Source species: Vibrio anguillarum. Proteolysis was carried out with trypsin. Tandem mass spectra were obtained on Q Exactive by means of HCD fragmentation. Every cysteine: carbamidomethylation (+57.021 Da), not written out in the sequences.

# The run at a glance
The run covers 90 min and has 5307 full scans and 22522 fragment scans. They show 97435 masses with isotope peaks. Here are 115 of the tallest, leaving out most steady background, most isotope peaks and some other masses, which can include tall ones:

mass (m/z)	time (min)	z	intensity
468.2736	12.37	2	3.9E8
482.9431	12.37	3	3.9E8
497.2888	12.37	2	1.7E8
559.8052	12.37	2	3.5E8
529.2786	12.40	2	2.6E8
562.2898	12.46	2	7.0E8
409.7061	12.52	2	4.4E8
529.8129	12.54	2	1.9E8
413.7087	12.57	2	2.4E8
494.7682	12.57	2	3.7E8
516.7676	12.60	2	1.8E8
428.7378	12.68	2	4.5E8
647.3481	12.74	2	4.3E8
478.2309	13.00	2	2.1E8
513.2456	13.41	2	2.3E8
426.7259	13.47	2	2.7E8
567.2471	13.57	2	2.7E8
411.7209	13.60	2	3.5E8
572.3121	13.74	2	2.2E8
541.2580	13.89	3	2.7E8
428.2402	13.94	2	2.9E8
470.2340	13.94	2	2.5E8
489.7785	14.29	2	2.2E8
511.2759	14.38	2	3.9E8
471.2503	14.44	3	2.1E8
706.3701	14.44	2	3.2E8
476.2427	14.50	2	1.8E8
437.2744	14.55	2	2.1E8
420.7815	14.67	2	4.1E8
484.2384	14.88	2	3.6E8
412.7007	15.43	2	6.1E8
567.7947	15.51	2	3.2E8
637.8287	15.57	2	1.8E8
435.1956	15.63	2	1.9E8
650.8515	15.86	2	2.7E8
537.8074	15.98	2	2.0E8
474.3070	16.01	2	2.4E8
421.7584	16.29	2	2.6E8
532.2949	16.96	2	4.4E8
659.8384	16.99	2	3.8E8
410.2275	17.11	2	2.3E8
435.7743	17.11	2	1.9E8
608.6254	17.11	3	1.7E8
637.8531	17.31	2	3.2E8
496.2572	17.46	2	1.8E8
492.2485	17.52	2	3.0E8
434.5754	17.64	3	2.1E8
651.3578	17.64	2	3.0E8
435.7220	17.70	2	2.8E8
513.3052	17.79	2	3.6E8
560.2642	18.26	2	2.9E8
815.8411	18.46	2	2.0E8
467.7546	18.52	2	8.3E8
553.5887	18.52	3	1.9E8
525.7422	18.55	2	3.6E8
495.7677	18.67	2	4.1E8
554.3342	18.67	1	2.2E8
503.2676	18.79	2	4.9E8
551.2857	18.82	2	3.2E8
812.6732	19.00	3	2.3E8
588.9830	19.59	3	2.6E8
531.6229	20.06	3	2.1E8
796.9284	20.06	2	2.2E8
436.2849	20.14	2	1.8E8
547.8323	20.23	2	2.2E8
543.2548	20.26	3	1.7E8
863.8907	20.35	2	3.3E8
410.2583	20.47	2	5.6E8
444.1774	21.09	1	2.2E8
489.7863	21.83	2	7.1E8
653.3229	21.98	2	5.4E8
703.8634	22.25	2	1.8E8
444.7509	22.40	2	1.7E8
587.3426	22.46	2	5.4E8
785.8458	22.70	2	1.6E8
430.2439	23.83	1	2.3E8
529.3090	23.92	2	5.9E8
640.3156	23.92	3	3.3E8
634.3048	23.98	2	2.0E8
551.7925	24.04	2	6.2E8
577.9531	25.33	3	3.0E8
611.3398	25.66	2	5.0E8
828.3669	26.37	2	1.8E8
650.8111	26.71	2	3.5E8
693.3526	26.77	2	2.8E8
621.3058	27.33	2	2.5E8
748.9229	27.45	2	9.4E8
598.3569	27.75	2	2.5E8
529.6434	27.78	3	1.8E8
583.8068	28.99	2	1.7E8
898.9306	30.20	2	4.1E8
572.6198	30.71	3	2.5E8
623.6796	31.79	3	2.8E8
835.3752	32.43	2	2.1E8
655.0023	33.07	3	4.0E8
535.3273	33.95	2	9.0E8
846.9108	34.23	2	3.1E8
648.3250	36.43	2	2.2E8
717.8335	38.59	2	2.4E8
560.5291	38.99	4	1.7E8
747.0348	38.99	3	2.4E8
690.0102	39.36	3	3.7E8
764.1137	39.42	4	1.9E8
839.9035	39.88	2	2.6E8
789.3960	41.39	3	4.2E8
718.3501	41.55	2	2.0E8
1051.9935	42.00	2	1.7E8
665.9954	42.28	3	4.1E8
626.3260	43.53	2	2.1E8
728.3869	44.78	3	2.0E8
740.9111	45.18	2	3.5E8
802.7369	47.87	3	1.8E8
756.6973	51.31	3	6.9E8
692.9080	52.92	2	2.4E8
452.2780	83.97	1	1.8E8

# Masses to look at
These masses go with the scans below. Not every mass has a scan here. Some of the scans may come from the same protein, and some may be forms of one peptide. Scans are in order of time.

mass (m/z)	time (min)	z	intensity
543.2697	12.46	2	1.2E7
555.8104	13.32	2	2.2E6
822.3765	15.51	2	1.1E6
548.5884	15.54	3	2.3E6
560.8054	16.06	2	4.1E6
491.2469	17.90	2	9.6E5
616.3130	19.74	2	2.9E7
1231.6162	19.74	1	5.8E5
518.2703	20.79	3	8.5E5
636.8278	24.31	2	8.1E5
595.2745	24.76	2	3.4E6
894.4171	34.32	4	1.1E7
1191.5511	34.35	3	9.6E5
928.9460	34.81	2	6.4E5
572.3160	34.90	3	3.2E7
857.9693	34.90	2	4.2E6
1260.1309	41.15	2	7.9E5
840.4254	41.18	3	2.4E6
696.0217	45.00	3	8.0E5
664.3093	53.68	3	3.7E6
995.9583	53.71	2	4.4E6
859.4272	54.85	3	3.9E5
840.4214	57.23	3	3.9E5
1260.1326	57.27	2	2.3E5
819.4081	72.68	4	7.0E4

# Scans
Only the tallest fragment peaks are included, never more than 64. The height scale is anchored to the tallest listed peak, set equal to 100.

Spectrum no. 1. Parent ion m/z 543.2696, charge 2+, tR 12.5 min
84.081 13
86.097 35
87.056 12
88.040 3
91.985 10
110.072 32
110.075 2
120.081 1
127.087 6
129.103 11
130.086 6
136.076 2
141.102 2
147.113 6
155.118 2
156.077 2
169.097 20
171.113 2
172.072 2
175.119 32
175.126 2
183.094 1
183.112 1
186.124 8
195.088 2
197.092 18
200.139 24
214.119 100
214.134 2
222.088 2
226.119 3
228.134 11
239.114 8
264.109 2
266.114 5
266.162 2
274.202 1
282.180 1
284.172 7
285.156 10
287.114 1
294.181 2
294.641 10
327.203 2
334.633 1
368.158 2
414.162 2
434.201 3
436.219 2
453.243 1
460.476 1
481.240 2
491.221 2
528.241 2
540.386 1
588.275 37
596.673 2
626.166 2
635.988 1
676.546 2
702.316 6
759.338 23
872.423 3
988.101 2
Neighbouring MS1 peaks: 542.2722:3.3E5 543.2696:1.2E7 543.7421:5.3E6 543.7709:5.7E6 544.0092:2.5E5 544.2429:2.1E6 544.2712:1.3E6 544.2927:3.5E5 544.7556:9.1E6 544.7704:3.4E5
Explained peaks:
imm(L/I): 86.097
imm(N): 87.056
imm(D): 88.040
internal IG: 171.113
internal GN: 172.072
y1+: 175.119
a2+: 186.124
b2-NH3+: 197.092
internal NI-CO: 200.139
b2+: 214.119
internal NI: 228.134
internal NIG: 285.156
y6++: 294.641
b3+: 327.203
internal PGSGD: 414.162
y4+: 434.201
b5-NH3+: 481.240
y5+: 491.221
y6+: 588.275
y7+: 702.316
y8+: 759.338
y9+: 872.423
Top hit: VNIGNPGSGDR
Match probability: 99%
Protein: TAXI family TRAP transporter solute-binding subunit (DYL72_09585, A0A1Q1IF93)

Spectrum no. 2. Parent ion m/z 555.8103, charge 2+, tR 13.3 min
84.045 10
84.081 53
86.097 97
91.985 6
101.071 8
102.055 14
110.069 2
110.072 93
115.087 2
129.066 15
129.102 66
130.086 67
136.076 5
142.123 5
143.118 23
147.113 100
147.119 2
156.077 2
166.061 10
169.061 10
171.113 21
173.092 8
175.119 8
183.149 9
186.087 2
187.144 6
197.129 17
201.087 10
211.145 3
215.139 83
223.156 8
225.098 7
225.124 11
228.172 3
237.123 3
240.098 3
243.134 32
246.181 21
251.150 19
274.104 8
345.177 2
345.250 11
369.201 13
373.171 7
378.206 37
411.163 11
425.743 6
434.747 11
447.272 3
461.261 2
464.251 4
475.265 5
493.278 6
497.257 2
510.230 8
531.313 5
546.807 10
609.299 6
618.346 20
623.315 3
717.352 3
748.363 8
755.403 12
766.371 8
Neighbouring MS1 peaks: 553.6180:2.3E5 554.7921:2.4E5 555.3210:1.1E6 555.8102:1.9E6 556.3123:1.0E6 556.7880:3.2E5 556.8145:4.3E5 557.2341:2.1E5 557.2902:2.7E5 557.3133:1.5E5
Explained peaks:
imm(E-H2O): 84.045
imm(K-NH3): 84.081
imm(L/I): 86.097
a1+: 102.055
imm(H): 110.072
y1-H2O+: 129.102
y1-NH3+: 130.086
y1+: 147.113
a2+: 215.139
internal IH-CO: 223.156
internal HS: 225.098
b2-H2O+: 225.124
y2-H2O+: 228.172
b2+: 243.134
y2+: 246.181
internal IH: 251.150
internal SAD: 274.104
y3+: 345.250
y7-H2O++: 369.201
internal SADV: 373.171
y7++: 378.206
internal HSAD: 411.163
y8-H2O++: 425.743
y8++: 434.747
b4-H2O+: 475.265
b4+: 493.278
y5+: 531.313
precursor-H2O++: 546.807
y6+: 618.346
b7-H2O+: 748.363
y7+: 755.403
b7+: 766.371
Top hit: EIIHSADVVK
Match probability: 99%
Protein: Z-ring associated protein G (PL14_06260, A0ABD4QTF0)

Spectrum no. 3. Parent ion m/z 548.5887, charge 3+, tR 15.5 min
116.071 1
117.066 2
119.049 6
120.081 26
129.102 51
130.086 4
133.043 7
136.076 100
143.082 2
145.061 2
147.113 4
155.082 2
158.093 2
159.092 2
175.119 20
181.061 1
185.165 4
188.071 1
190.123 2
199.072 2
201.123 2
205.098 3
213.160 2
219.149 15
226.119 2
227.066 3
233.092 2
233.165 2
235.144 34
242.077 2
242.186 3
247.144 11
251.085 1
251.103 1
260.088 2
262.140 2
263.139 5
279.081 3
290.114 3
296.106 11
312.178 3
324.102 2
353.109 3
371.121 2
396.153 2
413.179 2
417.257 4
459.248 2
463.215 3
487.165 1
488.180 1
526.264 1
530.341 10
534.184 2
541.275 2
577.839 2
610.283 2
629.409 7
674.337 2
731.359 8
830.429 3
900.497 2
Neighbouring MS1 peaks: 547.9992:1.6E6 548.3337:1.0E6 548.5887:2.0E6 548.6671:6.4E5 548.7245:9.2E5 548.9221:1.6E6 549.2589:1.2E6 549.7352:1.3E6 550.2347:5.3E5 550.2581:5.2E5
Explained peaks:
internal GS-CO: 117.066
imm(F): 120.081
imm(Y): 136.076
internal GS: 145.061
y1-NH3+: 158.093
y1+: 175.119
internal SY-H2O: 233.092
a2+: 235.144
internal DGS-H2O: 242.077
internal SY: 251.103
internal DGS: 260.088
b2+: 263.139
y2+: 312.178
y3+: 459.248
y5+: 674.337
y6+: 731.359
y7+: 830.429
Top hit: YVEDGSYVGSQFHR
Match probability: 99%
Protein: Peptidyl-prolyl cis-trans isomerase (DYL72_04185, A0A191W5Y3)

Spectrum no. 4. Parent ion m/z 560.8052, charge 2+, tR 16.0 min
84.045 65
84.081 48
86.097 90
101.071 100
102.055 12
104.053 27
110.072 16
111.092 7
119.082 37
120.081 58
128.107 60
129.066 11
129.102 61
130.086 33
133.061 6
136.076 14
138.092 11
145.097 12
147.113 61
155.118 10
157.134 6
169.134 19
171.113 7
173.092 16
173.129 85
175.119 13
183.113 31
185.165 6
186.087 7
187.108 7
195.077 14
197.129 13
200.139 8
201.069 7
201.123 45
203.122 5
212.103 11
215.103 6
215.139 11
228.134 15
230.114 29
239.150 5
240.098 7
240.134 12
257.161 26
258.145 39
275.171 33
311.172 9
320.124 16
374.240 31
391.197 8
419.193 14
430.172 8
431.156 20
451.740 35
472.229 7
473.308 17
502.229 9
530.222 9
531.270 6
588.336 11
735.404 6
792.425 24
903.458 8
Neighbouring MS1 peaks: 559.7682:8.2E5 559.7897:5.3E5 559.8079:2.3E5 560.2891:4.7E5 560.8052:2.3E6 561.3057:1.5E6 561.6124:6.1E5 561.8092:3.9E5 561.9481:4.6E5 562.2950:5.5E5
Explained peaks:
imm(Q-NH3): 84.045
imm(K-NH3): 84.081
imm(Q): 101.071
imm(F): 120.081
y1-H2O+: 129.102
y1-NH3+: 130.086
y1+: 147.113
a2+: 173.129
b2-H2O+: 183.113
b2+: 201.123
y2-H2O+: 257.161
y2-NH3+: 258.145
y2+: 275.171
b3-H2O+: 311.172
internal GFD: 320.124
y3+: 374.240
internal GFDV: 419.193
y8-H2O++: 451.740
y4+: 473.308
y5+: 588.336
y6+: 735.404
y7+: 792.425
y8-NH3+: 903.458
Top hit: VTQGFDVVQK
Match probability: 99%
Protein: Peptidyl-prolyl cis-trans isomerase (DYL72_04185, A0A191W5Y3)

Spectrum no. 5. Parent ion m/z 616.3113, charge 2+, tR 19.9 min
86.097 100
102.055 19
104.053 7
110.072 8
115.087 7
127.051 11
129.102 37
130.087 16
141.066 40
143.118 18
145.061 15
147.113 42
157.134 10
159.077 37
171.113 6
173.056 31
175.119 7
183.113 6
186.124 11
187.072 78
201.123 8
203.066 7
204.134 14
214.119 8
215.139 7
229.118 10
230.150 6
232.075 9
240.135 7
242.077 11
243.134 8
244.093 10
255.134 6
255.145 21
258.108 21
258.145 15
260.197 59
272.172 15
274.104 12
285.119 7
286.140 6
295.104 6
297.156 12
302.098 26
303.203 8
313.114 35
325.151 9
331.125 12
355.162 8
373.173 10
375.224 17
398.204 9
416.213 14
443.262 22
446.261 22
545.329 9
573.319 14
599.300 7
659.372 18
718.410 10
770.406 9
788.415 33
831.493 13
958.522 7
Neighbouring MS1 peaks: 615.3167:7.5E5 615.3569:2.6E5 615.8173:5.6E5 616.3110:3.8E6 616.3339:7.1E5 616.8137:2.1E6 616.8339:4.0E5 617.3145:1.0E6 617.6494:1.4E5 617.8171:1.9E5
Explained peaks:
imm(L/I): 86.097
imm(E): 102.055
internal SG-H2O: 127.051
y1-H2O+: 129.102
y1-NH3+: 130.087
internal GI-CO: 143.118
internal SG: 145.061
y1+: 147.113
a2+: 159.077
internal GI: 171.113
internal NV-CO: 186.124
b2+: 187.072
internal DL-CO: 201.123
internal DS: 203.066
internal NV: 214.119
internal IE-CO: 215.139
internal DL: 229.118
internal SGI-H2O: 240.135
internal IE: 243.134
internal EN: 244.093
internal SGI: 258.145
y2+: 260.197
b3+: 274.104
internal VAD: 286.140
b4-H2O+: 313.114
b4+: 331.125
internal DSGI: 373.173
y3+: 375.224
y4+: 446.261
y5+: 545.329
y6+: 659.372
y7-H2O+: 770.406
y7+: 788.415
y9+: 958.522
Top hit: ADSGIENVADLK
Match probability: 99%
Protein: TAXI family TRAP transporter solute-binding subunit (DYL72_09585, A0A1Q1IF93)

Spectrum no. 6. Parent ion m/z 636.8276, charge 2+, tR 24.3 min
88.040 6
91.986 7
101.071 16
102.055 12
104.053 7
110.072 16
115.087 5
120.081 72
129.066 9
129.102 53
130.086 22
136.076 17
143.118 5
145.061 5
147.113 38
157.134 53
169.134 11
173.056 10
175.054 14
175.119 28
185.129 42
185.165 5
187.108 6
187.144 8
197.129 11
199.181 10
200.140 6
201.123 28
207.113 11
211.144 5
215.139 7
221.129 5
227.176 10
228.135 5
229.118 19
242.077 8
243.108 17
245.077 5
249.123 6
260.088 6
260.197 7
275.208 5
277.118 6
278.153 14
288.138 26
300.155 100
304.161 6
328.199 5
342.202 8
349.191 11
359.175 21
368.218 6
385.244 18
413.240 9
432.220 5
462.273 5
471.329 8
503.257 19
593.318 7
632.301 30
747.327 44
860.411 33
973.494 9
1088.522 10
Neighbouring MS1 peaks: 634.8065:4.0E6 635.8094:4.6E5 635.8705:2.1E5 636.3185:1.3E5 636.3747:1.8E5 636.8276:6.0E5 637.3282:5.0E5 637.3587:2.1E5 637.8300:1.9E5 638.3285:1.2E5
Explained peaks:
imm(D): 88.040
imm(Q): 101.071
imm(E): 102.055
a2+: 157.134
y1+: 175.119
b2+: 185.129
b3+: 300.155
y2+: 304.161
internal DLL: 342.202
a4+: 385.244
b4+: 413.240
y3+: 432.220
y4+: 503.257
y5+: 632.301
y6+: 747.327
y7+: 860.411
y8+: 973.494
y9+: 1088.522
Top hit: LADLLDEAQER
Match probability: 99%
Protein: Arginine--tRNA ligase (argS, A0ABR9Z1G3)

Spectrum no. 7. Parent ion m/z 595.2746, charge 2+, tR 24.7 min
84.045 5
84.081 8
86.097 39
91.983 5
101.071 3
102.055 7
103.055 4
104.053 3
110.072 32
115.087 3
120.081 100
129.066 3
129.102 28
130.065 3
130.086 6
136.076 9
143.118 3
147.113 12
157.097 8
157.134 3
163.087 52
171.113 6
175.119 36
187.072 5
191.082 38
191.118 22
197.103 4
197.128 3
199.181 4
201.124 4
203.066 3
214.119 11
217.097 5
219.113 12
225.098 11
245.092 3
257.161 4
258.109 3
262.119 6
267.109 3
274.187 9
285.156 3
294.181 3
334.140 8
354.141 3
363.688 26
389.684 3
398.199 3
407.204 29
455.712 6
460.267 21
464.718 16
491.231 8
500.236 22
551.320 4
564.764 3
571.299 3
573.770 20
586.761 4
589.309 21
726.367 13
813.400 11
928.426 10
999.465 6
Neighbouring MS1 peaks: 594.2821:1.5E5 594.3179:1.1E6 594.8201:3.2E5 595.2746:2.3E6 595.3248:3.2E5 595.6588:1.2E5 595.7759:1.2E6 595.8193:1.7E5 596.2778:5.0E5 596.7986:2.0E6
Explained peaks: no assignments
Top hit: none found

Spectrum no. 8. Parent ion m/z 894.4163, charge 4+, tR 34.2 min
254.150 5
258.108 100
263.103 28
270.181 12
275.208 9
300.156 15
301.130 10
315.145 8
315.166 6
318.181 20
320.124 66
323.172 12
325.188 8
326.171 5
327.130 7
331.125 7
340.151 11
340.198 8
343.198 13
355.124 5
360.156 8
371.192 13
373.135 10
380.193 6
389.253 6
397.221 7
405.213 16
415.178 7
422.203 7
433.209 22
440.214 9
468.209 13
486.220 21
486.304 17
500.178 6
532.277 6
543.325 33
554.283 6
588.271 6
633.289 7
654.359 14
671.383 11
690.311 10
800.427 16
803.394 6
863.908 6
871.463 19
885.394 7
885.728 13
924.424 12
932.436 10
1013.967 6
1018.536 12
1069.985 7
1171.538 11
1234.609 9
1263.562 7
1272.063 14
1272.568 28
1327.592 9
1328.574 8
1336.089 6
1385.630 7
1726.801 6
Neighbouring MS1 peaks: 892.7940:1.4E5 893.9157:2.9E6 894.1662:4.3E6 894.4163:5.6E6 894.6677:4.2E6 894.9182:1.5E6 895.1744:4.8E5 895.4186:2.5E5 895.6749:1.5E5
Explained peaks:
b3+: 258.108
internal DF: 263.103
internal GIV: 270.181
y2+: 275.208
internal GEL: 300.156
internal YH: 301.130
internal WQ: 315.145
internal VQS: 315.166
internal FGI: 318.181
internal DFG: 320.124
internal QSD: 331.125
internal PNK: 340.198
a4+: 343.198
b4+: 371.192
y3+: 389.253
internal GPNK: 397.221
internal LDFG: 433.209
b5-H2O+: 468.209
b5+: 486.220
y4+: 486.304
y5+: 543.325
b6+: 633.289
y6-NH3+: 654.359
y6+: 671.383
b7+: 690.311
y7+: 800.427
b8+: 803.394
y16++: 863.908
y8+: 871.463
y17++: 932.436
y18++: 1013.967
y9+: 1018.536
y11+: 1234.609
y22-NH3++: 1263.562
y22++: 1272.063
y22++ M+1: 1272.568
y23-NH3++: 1327.592
y23++: 1336.089
y24++: 1385.630
y16+: 1726.801
Top hit: AGELDFGIVQSDWQYHGYNGTSEFAEQGPNKK at M+2
Match probability: 98%
Protein: TAXI family TRAP transporter solute-binding subunit (DYL72_09585, A0A1Q1IF93)

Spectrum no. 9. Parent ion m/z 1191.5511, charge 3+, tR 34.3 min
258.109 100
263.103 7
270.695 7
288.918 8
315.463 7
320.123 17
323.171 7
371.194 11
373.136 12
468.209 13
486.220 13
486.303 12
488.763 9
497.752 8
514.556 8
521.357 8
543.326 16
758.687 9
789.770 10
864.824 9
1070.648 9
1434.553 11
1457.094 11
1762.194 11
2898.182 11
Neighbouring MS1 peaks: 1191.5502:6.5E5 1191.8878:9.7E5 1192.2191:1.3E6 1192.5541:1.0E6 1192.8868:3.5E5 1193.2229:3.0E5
Explained peaks:
b3+: 258.109
internal DF: 263.103
internal DFG: 320.123
b4+: 371.194
b5-H2O+: 468.209
b5+: 486.220
y4+: 486.303
y5+: 543.326
Top hit: AGELDFGIVQSDWQYHGYNGTSEFAEQGPNKK
Match probability: 60%
Protein: TAXI family TRAP transporter solute-binding subunit (DYL72_09585, A0A1Q1IF93), if the peptide is right

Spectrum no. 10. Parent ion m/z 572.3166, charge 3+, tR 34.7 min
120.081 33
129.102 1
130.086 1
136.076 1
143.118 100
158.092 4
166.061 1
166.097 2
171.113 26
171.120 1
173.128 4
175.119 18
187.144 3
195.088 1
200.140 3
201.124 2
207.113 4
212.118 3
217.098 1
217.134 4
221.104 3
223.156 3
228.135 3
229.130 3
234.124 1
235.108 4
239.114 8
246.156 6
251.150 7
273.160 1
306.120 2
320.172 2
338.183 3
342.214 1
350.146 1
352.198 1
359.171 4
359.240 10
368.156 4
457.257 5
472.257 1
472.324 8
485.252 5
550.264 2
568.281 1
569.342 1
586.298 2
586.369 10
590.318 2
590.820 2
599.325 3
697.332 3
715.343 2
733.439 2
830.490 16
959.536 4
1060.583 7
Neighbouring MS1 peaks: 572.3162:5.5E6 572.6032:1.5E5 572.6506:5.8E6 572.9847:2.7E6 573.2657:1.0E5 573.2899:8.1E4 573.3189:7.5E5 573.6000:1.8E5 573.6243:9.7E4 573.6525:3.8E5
Explained peaks:
imm(F): 120.081
a2+: 143.118
y1-NH3+: 158.092
b2+: 171.113
internal SL-CO: 173.128
y1+: 175.119
internal NI-CO: 200.140
internal SL: 201.124
internal FS-CO: 207.113
internal FS-H2O: 217.098
internal HT-H2O: 221.104
internal LH-CO: 223.156
internal NI: 228.135
y2-NH3+: 229.130
internal FS: 235.108
internal HT: 239.114
y2+: 246.156
internal LH: 251.150
internal SLH-H2O: 320.172
internal SLH: 338.183
y3-NH3+: 342.214
internal HTE-H2O: 350.146
internal LHT: 352.198
internal PFN: 359.171
y3+: 359.240
internal HTE: 368.156
internal PFNI: 472.257
y4+: 472.324
internal FSLH: 485.252
y5-NH3+: 569.342
y5+: 586.369
y10-H2O++: 590.318
y10-H2O++ M+1: 590.820
y10++: 599.325
y6+: 733.439
y7+: 830.490
y8+: 959.536
y9+: 1060.583
Top hit: AVFSLHTEPFNIIAR
Match probability: 99%
Protein: TAXI family TRAP transporter solute-binding subunit (DYL72_09585, A0A1Q1IF93)

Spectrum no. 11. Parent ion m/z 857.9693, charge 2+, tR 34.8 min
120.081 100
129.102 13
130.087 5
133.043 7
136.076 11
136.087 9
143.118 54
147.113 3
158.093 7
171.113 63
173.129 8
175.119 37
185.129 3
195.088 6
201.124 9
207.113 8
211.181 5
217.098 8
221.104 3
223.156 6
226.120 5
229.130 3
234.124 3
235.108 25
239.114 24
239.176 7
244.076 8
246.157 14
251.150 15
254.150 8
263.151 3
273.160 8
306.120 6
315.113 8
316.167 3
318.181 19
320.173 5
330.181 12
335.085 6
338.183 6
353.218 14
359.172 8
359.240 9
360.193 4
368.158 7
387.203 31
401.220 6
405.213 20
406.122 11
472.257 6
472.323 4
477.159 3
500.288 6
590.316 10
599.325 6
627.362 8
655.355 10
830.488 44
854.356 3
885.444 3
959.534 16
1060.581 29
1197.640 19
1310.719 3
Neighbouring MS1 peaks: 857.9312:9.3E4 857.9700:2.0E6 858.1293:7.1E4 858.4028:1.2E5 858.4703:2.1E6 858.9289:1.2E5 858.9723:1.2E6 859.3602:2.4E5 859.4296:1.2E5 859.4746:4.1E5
The same neutral mass as scan 10, at another charge and at about the same time. Recurring here: that scan's y1+, y2+, y3+, y4+, y7+, y8+, y9+ and y10++.
Explained peaks:
imm(F): 120.081
a2+: 143.118
y1-NH3+: 158.093
b2+: 171.113
internal SL-CO: 173.129
y1+: 175.119
internal IA: 185.129
internal SL: 201.124
internal FS-CO: 207.113
internal FS-H2O: 217.098
internal HT-H2O: 221.104
internal LH-CO: 223.156
y2-NH3+: 229.130
internal FS: 235.108
internal HT: 239.114
y2+: 246.157
internal LH: 251.150
b3+: 318.181
internal SLH-H2O: 320.173
internal SLH: 338.183
internal PFN: 359.172
y3+: 359.240
internal HTE: 368.158
b4-H2O+: 387.203
b4+: 405.213
internal PFNI: 472.257
y4+: 472.323
b5-H2O+: 500.288
y10-H2O++: 590.316
y10++: 599.325
a6+: 627.362
b6+: 655.355
y7+: 830.488
b8+: 885.444
y8+: 959.534
y9+: 1060.581
y10+: 1197.640
y11+: 1310.719
Top hit: AVFSLHTEPFNIIAR
Match probability: 99%
Protein: TAXI family TRAP transporter solute-binding subunit (DYL72_09585, A0A1Q1IF93)

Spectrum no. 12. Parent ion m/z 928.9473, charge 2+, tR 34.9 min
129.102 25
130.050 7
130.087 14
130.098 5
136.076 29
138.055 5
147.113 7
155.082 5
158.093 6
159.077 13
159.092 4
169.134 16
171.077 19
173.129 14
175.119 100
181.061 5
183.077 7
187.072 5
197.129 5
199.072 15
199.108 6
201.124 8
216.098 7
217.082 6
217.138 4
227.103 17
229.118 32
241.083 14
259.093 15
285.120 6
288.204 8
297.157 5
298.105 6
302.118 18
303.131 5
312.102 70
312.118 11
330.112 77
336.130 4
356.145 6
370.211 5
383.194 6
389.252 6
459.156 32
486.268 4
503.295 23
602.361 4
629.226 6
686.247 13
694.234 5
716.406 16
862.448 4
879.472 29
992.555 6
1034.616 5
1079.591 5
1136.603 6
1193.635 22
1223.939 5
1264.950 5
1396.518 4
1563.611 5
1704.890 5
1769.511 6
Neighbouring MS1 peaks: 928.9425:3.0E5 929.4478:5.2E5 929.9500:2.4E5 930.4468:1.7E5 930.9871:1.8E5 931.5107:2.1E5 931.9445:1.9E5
Explained peaks:
imm(Y): 136.076
y1-NH3+: 158.093
y1+: 175.119
internal TGG: 216.098
y2+: 288.204
internal STGG: 303.131
y3+: 389.252
y4-NH3+: 486.268
y4+: 503.295
y5+: 602.361
y6+: 716.406
y7-NH3+: 862.448
y7+: 879.472
y8+: 992.555
y9+: 1079.591
y10+: 1136.603
y11+: 1193.635
Top hit: CSVESTGGSIYNVNTIR
Match probability: 99%
Protein: TAXI family TRAP transporter solute-binding subunit (DYL72_09585, A0A1Q1IF93)

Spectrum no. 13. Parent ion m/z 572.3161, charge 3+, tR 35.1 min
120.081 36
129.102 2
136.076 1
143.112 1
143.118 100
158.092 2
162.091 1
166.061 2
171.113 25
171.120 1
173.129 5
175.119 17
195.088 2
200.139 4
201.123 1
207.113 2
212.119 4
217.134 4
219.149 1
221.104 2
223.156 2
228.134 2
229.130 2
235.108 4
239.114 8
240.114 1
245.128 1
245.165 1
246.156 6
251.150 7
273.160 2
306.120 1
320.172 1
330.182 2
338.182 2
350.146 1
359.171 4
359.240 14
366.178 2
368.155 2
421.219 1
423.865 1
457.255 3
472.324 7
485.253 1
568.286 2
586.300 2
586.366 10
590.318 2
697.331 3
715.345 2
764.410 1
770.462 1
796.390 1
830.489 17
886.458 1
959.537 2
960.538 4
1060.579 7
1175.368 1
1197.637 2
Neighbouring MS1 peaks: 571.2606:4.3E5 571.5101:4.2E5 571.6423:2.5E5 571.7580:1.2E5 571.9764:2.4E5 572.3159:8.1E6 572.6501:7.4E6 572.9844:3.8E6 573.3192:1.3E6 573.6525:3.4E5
Same precursor as scan 10 and at about the same time. The peaks in common include scan 10's y1+, y2+, y3+, y4+, y5+, y7+, y8+ and y9+.
Explained peaks:
imm(F): 120.081
a2+: 143.118
y1-NH3+: 158.092
b2+: 171.113
internal SL-CO: 173.129
y1+: 175.119
internal NI-CO: 200.139
internal SL: 201.123
internal FS-CO: 207.113
internal PF-CO: 217.134
internal HT-H2O: 221.104
internal LH-CO: 223.156
internal NI: 228.134
y2-NH3+: 229.130
internal FS: 235.108
internal HT: 239.114
internal PF: 245.128
y2+: 246.156
internal LH: 251.150
internal SLH-H2O: 320.172
internal SLH: 338.182
internal HTE-H2O: 350.146
internal PFN: 359.171
y3+: 359.240
internal HTE: 368.155
y4+: 472.324
internal FSLH: 485.253
y5+: 586.366
y10-H2O++: 590.318
y7+: 830.489
y8+: 959.537
y9+: 1060.579
y10+: 1197.637
Top hit: AVFSLHTEPFNIIAR
Match probability: 99%
Protein: TAXI family TRAP transporter solute-binding subunit (DYL72_09585, A0A1Q1IF93)

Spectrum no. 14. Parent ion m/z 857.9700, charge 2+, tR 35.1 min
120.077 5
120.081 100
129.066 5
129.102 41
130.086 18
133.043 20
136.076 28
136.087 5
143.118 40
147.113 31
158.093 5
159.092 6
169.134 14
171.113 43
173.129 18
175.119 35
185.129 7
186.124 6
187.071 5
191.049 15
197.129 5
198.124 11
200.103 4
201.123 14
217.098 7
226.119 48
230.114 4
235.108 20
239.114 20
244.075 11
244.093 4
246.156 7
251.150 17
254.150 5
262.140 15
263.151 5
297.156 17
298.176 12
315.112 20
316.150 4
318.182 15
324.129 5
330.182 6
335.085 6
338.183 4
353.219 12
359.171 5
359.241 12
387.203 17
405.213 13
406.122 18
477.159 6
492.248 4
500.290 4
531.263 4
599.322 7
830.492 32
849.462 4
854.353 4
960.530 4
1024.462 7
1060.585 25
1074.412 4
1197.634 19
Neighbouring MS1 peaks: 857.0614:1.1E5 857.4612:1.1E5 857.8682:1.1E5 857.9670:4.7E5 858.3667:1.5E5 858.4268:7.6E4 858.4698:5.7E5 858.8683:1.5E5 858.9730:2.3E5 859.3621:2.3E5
The same neutral mass as scan 13, in a different charge state and at about the same time. Shared peaks include that scan's b2+, y1+, y2+, y3+, y7+, y9+ and y10+.
Explained peaks:
imm(F): 120.081
a2+: 143.118
y1-NH3+: 158.093
b2+: 171.113
internal SL-CO: 173.129
y1+: 175.119
internal IA: 185.129
internal SL: 201.123
internal FS-H2O: 217.098
internal FS: 235.108
internal HT: 239.114
y2+: 246.156
internal LH: 251.150
b3+: 318.182
internal SLH: 338.183
internal PFN: 359.171
y3+: 359.241
b4-H2O+: 387.203
b4+: 405.213
b5-H2O+: 500.290
y10++: 599.322
y7+: 830.492
precursor-NH3++: 849.462
y9+: 1060.585
y10+: 1197.634
Top hit: AVFSLHTEPFNIIAR
Match probability: 99%
Protein: TAXI family TRAP transporter solute-binding subunit (DYL72_09585, A0A1Q1IF93)

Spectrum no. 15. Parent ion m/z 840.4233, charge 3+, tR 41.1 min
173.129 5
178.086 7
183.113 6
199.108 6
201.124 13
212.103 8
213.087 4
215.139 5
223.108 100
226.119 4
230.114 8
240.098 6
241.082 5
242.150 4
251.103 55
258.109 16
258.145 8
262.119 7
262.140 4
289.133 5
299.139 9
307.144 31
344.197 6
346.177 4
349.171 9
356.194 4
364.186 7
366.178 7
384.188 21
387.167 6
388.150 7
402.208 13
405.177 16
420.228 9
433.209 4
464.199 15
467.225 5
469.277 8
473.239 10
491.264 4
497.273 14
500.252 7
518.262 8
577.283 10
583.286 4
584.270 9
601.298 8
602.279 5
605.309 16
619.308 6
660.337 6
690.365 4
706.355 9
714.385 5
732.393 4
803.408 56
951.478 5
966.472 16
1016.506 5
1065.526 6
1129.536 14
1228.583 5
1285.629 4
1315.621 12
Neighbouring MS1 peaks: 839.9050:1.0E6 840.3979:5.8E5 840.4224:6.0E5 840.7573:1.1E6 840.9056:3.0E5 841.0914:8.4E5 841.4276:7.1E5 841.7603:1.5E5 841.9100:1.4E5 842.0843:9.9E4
Explained peaks:
internal VT-CO: 173.129
internal VT-H2O: 183.113
internal PT: 199.108
internal VT: 201.124
internal IT: 215.139
a2+: 230.114
b2-H2O+: 240.098
b2-NH3+: 241.082
internal GAI: 242.150
b2+: 258.109
internal VTG: 258.145
y2-H2O+: 289.133
y2+: 307.144
internal PTGGA: 384.188
b3-H2O+: 387.167
b3-NH3+: 388.150
y8++: 402.208
b3+: 405.177
y3+: 420.228
y4+: 491.264
internal PTGGAI: 497.273
b4-H2O+: 500.252
b4+: 518.262
b5-H2O+: 601.298
b5-NH3+: 602.279
y6+: 605.309
b5+: 619.308
y7+: 706.355
b6-H2O+: 714.385
b6+: 732.393
y8+: 803.408
y9+: 966.472
b10-H2O+: 1016.506
y10+: 1129.536
y12+: 1285.629
Top hit: QEFITIGTGSVTGVYYPTGGAICK
Match probability: 99%
Protein: TAXI family TRAP transporter solute-binding subunit (DYL72_09585, A0A1Q1IF93)

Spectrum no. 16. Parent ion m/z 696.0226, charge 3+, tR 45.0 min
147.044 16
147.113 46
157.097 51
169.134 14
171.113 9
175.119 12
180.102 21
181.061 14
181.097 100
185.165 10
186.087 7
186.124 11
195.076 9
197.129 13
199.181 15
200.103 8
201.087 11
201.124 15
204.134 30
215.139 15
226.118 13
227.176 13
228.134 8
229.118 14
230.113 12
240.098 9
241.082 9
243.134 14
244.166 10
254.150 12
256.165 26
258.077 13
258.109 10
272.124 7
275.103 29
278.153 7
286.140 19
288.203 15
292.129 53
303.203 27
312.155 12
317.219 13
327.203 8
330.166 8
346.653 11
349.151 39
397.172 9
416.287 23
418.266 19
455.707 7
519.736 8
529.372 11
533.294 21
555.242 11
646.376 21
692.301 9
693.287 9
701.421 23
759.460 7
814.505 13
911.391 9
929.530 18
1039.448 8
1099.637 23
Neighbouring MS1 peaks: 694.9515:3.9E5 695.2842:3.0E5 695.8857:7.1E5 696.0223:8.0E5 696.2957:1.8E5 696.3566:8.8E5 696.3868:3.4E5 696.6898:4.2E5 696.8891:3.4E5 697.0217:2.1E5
Explained peaks:
y1+: 147.113
y2-H2O+: 186.124
y4-NH3++: 201.124
y2+: 204.134
a2+: 230.113
b2-H2O+: 240.098
b2-NH3+: 241.082
b2+: 258.109
internal AAE: 272.124
internal ELS-H2O: 312.155
y3+: 317.219
internal ELS: 330.166
b6-H2O++: 346.653
y4+: 418.266
b8-H2O++: 455.707
b9-H2O++: 519.736
y5+: 533.294
b5-H2O+: 555.242
y6+: 646.376
b6-H2O+: 692.301
b6-NH3+: 693.287
y7+: 759.460
b8-NH3+: 911.391
b9-NH3+: 1039.448
Top hit: QELSDHFAQAAEILDTLGK
Match probability: 90%
Protein: Z-ring associated protein G (PL14_06260, A0ABD4QTF0)
Apparently also in the isolation window: YQGLDIGDIIGVK (2+), giving b2+ 292.129, y3+ 303.203, b3+ 349.151, y4+ 416.287, y5+ 529.372, y7+ 701.421, y8+ 814.505, y9+ 929.530, y11+ 1099.637

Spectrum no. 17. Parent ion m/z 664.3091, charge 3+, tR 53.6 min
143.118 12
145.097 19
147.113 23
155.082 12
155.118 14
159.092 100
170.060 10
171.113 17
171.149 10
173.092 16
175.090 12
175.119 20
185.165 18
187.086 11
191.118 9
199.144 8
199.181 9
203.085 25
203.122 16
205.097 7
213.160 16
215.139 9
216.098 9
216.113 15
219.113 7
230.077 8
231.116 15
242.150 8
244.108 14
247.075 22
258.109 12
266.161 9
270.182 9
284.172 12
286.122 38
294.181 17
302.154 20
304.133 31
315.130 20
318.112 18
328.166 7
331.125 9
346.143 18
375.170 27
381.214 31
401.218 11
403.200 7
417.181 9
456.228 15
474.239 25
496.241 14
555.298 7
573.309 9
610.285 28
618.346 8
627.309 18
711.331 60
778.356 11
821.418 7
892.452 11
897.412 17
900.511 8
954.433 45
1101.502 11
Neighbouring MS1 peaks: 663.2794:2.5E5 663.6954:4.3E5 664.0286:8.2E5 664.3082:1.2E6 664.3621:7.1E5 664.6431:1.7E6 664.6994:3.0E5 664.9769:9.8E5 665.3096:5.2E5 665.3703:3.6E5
Explained peaks:
internal AV-CO: 143.118
a2+: 145.097
y1+: 147.113
b2-H2O+: 155.082
imm(W): 159.092
internal AV: 171.113
internal VV-CO: 171.149
b2+: 173.092
internal MA-CO: 175.090
internal AF-CO: 191.118
internal VV: 199.144
internal MA: 203.085
internal VM-CO: 203.122
internal FG: 205.097
internal TN: 216.098
internal GW-CO: 216.113
internal AF: 219.113
internal ND: 230.077
internal VM: 231.116
internal GW: 244.108
internal MD: 247.075
internal AVV: 270.182
b3-H2O+: 286.122
y2+: 294.181
internal MAV: 302.154
b3+: 304.133
internal MDA: 318.112
internal TND: 331.125
internal VMD: 346.143
b4+: 375.170
y3+: 381.214
internal TMAV: 403.200
internal VMDA: 417.181
b5-H2O+: 456.228
b5+: 474.239
y4+: 496.241
b6-H2O+: 555.298
b6+: 573.309
y5+: 610.285
y6+: 711.331
y7+: 897.412
y8+: 954.433
y9+: 1101.502
Top hit: ATMAVVMDAFGWTNDSFK
Match probability: 99%
Protein: TAXI family TRAP transporter solute-binding subunit (DYL72_09585, A0A1Q1IF93)

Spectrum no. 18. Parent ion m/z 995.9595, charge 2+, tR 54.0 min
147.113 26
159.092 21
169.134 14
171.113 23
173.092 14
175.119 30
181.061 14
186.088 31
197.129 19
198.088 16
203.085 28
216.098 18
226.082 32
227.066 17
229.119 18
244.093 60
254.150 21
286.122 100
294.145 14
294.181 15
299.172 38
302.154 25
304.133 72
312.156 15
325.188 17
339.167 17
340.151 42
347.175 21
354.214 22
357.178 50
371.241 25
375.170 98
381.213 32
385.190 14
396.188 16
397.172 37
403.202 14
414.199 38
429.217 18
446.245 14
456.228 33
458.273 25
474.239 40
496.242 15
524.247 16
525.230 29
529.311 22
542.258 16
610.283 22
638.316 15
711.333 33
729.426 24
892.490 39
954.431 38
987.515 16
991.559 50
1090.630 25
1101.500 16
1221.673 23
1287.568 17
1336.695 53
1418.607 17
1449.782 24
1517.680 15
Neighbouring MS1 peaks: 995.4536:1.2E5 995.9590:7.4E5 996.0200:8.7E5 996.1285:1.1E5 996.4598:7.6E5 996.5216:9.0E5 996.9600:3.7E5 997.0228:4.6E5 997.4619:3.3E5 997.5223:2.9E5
Same neutral mass as scan 17, at another charge and at about the same time. Recurring here: scan 17's y1+, y2+, y3+, y4+, y5+, y6+, y8+ and y9+.
Explained peaks:
y1+: 147.113
imm(W): 159.092
b2+: 173.092
b3-H2O+: 286.122
y2+: 294.181
internal MAV: 302.154
b3+: 304.133
a4+: 347.175
b4+: 375.170
y3+: 381.213
internal TMAV: 403.202
a5+: 446.245
b5-H2O+: 456.228
b5+: 474.239
y4+: 496.242
y5+: 610.283
y6+: 711.333
y8+: 954.431
y9+: 1101.500
y11+: 1287.568
y12+: 1418.607
y13+: 1517.680
Top hit: ATMAVVMDAFGWTNDSFK
Match probability: 99%
Protein: TAXI family TRAP transporter solute-binding subunit (DYL72_09585, A0A1Q1IF93)
Apparently also in the isolation window: QDLGQIDMVVYSLASPVR (2+), giving y1+ 175.119, b2+ 244.093, b3+ 357.178, y3+ 371.241, b4+ 414.199, y4+ 458.273, y5+ 529.311, b5+ 542.258, y7+ 729.426, y8+ 892.490, y9+ 991.559, y10+ 1090.630, y11+ 1221.673, y12+ 1336.695, y13+ 1449.782

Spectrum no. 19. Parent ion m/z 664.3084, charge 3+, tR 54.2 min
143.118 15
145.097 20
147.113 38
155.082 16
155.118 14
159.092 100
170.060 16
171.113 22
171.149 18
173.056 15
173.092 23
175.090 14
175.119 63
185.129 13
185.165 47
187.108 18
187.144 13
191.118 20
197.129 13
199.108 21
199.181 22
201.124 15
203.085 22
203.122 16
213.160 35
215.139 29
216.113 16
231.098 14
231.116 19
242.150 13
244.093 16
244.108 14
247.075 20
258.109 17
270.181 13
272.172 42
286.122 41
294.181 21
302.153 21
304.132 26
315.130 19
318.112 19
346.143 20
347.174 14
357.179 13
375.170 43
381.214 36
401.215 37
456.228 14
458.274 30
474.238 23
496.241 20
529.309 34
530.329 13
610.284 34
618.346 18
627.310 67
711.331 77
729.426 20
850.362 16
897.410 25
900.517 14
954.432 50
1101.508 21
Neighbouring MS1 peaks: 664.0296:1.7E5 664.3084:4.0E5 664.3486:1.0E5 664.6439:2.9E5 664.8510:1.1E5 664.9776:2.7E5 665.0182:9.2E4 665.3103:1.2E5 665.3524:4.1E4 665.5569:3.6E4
The same neutral mass as scan 18, in a different charge state and at about the same time. The peaks in common include that scan's y1+, y2+, y3+, y4+, y5+, y6+, y8+ and y9+.
Explained peaks:
a2+: 145.097
y1+: 147.113
b2-H2O+: 155.082
imm(W): 159.092
b2+: 173.092
internal AVV: 270.181
b3-H2O+: 286.122
y2+: 294.181
internal MAV: 302.153
b3+: 304.132
internal MDA: 318.112
internal VMD: 346.143
a4+: 347.174
b4+: 375.170
y3+: 381.214
b5-H2O+: 456.228
b5+: 474.238
y4+: 496.241
y5+: 610.284
y6+: 711.331
y7+: 897.410
y8+: 954.432
y9+: 1101.508
Top hit: ATMAVVMDAFGWTNDSFK
Match probability: 99%
Protein: TAXI family TRAP transporter solute-binding subunit (DYL72_09585, A0A1Q1IF93)
Apparently also in the isolation window: QDLGQIDMVVYSLASPVR (3+), giving y1+ 175.119, b2+ 244.093, b3+ 357.179, y4+ 458.274, y5+ 529.309, y7+ 729.426

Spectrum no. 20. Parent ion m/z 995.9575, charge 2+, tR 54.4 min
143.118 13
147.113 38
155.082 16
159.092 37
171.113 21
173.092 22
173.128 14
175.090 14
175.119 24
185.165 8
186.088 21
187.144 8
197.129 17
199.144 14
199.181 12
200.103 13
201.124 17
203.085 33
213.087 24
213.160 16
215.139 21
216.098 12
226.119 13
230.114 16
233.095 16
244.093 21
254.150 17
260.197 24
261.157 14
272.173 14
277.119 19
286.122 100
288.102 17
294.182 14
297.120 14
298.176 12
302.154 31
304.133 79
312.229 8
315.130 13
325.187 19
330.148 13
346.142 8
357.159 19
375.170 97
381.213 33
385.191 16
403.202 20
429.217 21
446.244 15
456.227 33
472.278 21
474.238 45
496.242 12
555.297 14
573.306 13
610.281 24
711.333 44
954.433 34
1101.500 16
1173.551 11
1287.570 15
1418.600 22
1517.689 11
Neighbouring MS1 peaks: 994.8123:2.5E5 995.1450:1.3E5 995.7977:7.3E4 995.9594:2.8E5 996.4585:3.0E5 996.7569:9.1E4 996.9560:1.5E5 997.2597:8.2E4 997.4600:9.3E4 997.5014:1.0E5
Same neutral mass as scan 19, at another charge and at about the same time. Shared peaks include that scan's y1+, y2+, y3+, y4+, y5+, y6+, y8+ and y9+.
Explained peaks:
internal AV-CO: 143.118
y1+: 147.113
b2-H2O+: 155.082
imm(W): 159.092
internal AV: 171.113
b2+: 173.092
internal MA-CO: 175.090
internal VV: 199.144
internal MA: 203.085
internal TN: 216.098
internal TM: 233.095
b3-H2O+: 286.122
y2+: 294.182
internal MAV: 302.154
b3+: 304.133
internal VMD: 346.142
b4-H2O+: 357.159
b4+: 375.170
y3+: 381.213
internal TMAV: 403.202
a5+: 446.244
b5-H2O+: 456.227
b5+: 474.238
y4+: 496.242
b6-H2O+: 555.297
b6+: 573.306
y5+: 610.281
y6+: 711.333
y8+: 954.433
y9+: 1101.500
y11+: 1287.570
y12+: 1418.600
Top hit: ATMAVVMDAFGWTNDSFK
Match probability: 99%
Protein: TAXI family TRAP transporter solute-binding subunit (DYL72_09585, A0A1Q1IF93)

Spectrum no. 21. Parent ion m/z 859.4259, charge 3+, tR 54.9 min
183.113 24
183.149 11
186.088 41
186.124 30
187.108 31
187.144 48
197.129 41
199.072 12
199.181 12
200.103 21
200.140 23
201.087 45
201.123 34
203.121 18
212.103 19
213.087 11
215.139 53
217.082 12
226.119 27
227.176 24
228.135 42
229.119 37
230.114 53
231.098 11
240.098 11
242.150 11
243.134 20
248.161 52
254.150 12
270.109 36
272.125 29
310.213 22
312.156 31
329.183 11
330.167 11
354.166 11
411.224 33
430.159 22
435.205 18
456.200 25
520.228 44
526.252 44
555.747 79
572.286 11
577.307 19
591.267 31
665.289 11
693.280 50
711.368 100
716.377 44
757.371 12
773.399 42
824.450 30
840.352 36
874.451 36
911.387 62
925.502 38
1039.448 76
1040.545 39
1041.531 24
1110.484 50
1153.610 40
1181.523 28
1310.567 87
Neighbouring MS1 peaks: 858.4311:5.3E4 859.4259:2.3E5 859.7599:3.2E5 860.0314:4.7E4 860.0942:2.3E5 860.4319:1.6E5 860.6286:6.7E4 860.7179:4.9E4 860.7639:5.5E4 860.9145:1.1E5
Explained peaks:
internal LS-H2O: 183.113
internal GK: 186.124
internal TL-CO: 187.144
internal TL-H2O: 197.129
internal DT-H2O: 199.072
internal IL-CO: 199.181
internal AQ: 200.103
internal AE: 201.087
internal LS: 201.123
a2+: 213.087
internal TL: 215.139
internal DT: 217.082
internal IL: 227.176
internal LD: 229.119
internal EL: 243.134
y2+: 248.161
internal AAE: 272.125
internal ELS-H2O: 312.156
internal ELS: 330.167
b3+: 354.166
y3+: 411.224
b8++: 456.200
b9++: 520.228
y4+: 526.252
b10++: 555.747
y10++: 577.307
b11++: 591.267
a6+: 665.289
b6+: 693.280
y6+: 711.368
y7+: 824.450
b7+: 840.352
b8+: 911.387
y8+: 925.502
b9+: 1039.448
b10+: 1110.484
y10+: 1153.610
b11+: 1181.523
b12+: 1310.567
Top hit: [-17.0265]-QELSDHFAQAAEILDTLGKDYTK
Match probability: 99%
Protein: Z-ring associated protein G (PL14_06260, A0ABD4QTF0)

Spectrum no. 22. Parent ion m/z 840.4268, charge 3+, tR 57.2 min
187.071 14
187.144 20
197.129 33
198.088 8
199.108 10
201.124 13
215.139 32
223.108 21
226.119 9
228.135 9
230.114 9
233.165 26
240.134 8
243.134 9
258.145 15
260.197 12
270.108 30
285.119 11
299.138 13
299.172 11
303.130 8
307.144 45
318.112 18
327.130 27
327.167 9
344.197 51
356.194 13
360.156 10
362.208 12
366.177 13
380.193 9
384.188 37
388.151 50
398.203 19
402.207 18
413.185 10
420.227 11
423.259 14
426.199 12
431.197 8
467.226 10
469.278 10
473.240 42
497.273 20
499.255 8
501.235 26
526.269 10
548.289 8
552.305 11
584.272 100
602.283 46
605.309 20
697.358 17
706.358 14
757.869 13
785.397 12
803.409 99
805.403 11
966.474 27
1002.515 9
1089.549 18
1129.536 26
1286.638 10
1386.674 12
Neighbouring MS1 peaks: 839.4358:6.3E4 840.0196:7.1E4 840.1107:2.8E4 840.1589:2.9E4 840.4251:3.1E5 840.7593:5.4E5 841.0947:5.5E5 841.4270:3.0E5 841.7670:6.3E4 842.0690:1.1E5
Same precursor as scan 15, but 16 min later. Shared peaks include scan 15's y2+, y3+, y6+, y7+, y8+, y8++, y9+ and y10+.
Explained peaks:
a2+: 230.114
internal VTG-H2O: 240.134
internal VTG: 258.145
internal GGAI: 299.172
internal GTGS: 303.130
y2+: 307.144
internal FIT-H2O: 344.197
internal FIT: 362.208
internal PTGGA: 384.188
b3-NH3+: 388.151
y8++: 402.207
y3+: 420.227
internal PTGGAI: 497.273
b4-NH3+: 501.235
y5+: 548.289
b5-NH3+: 602.283
y6+: 605.309
y7+: 706.358
y8-H2O+: 785.397
y8+: 803.409
y9+: 966.474
y10+: 1129.536
y13+: 1386.674
Top hit: QEFITIGTGSVTGVYYPTGGAICK
Match probability: 90%
Protein: TAXI family TRAP transporter solute-binding subunit (DYL72_09585, A0A1Q1IF93)

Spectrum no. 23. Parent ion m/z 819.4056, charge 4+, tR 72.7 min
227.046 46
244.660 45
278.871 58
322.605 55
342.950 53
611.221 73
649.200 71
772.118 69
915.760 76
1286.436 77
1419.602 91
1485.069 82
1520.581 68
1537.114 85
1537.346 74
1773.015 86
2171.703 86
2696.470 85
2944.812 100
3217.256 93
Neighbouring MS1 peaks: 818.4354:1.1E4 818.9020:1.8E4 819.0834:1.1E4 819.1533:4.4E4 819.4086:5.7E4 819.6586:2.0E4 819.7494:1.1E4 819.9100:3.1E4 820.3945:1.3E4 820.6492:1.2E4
Explained peaks: no assignments
Top hit: unknown

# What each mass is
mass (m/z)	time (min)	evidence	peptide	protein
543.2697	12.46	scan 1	VNIGNPGSGDR	TAXI family TRAP transporter solute-binding subunit (A0A1Q1IF93)
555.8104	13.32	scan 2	EIIHSADVVK	Z-ring associated protein G (A0ABD4QTF0)
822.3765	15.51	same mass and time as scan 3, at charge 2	YVEDGSYVGSQFHR	Peptidyl-prolyl cis-trans isomerase (A0A191W5Y3)
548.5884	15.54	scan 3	YVEDGSYVGSQFHR	Peptidyl-prolyl cis-trans isomerase (A0A191W5Y3)
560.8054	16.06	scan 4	VTQGFDVVQK	Peptidyl-prolyl cis-trans isomerase (A0A191W5Y3)
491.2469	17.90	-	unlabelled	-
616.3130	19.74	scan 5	ADSGIENVADLK	TAXI family TRAP transporter solute-binding subunit (A0A1Q1IF93)
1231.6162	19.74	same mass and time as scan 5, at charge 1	ADSGIENVADLK	TAXI family TRAP transporter solute-binding subunit (A0A1Q1IF93)
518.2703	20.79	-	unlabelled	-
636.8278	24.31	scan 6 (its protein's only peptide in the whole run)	LADLLDEAQER	argS (rests on one peptide)
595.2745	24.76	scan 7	unlabelled	-
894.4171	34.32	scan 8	AGELDFGIVQSDWQYHGYNGTSEFAEQGPNKK at M+2	TAXI family TRAP transporter solute-binding subunit (A0A1Q1IF93)
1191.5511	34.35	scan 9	AGELDFGIVQSDWQYHGYNGTSEFAEQGPNKK (uncertain)	TAXI family TRAP transporter solute-binding subunit (A0A1Q1IF93), if the peptide is right
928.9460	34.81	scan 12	CSVESTGGSIYNVNTIR	TAXI family TRAP transporter solute-binding subunit (A0A1Q1IF93)
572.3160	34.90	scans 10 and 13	AVFSLHTEPFNIIAR	TAXI family TRAP transporter solute-binding subunit (A0A1Q1IF93)
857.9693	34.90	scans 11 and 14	AVFSLHTEPFNIIAR	TAXI family TRAP transporter solute-binding subunit (A0A1Q1IF93)
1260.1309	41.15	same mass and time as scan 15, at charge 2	QEFITIGTGSVTGVYYPTGGAICK	TAXI family TRAP transporter solute-binding subunit (A0A1Q1IF93)
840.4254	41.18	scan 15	QEFITIGTGSVTGVYYPTGGAICK	TAXI family TRAP transporter solute-binding subunit (A0A1Q1IF93)
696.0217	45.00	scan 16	QELSDHFAQAAEILDTLGK	Z-ring associated protein G (A0ABD4QTF0)
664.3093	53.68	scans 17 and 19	ATMAVVMDAFGWTNDSFK	TAXI family TRAP transporter solute-binding subunit (A0A1Q1IF93)
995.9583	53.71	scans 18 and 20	ATMAVVMDAFGWTNDSFK	TAXI family TRAP transporter solute-binding subunit (A0A1Q1IF93)
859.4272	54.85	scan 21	[-17.0265]-QELSDHFAQAAEILDTLGKDYTK	Z-ring associated protein G (A0ABD4QTF0)
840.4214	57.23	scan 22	QEFITIGTGSVTGVYYPTGGAICK	TAXI family TRAP transporter solute-binding subunit (A0A1Q1IF93)
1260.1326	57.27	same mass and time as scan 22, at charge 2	QEFITIGTGSVTGVYYPTGGAICK	TAXI family TRAP transporter solute-binding subunit (A0A1Q1IF93)
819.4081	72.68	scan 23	unlabelled	-

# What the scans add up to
- Scans 1, 5, 8, 10, 11, 12, 13, 14, 15, 17, 18, 19, 20 and 22: 7 peptides of TAXI family TRAP transporter solute-binding subunit (DYL72_09585, A0A1Q1IF93). These scans cover residues 25-48, 61-109, 112-138 and 142-170 of its 322 residues. Scan 9 may belong here too.
- Scans 2, 16 and 21: 3 peptides of Z-ring associated protein G (PL14_06260, A0ABD4QTF0). These scans cover residues 50-72 and 134-143 of its 147 residues.
- Scans 3 and 4: 2 peptides of Peptidyl-prolyl cis-trans isomerase (DYL72_04185, A0A191W5Y3). These scans cover residues 50-63 and 143-152 of its 181 residues.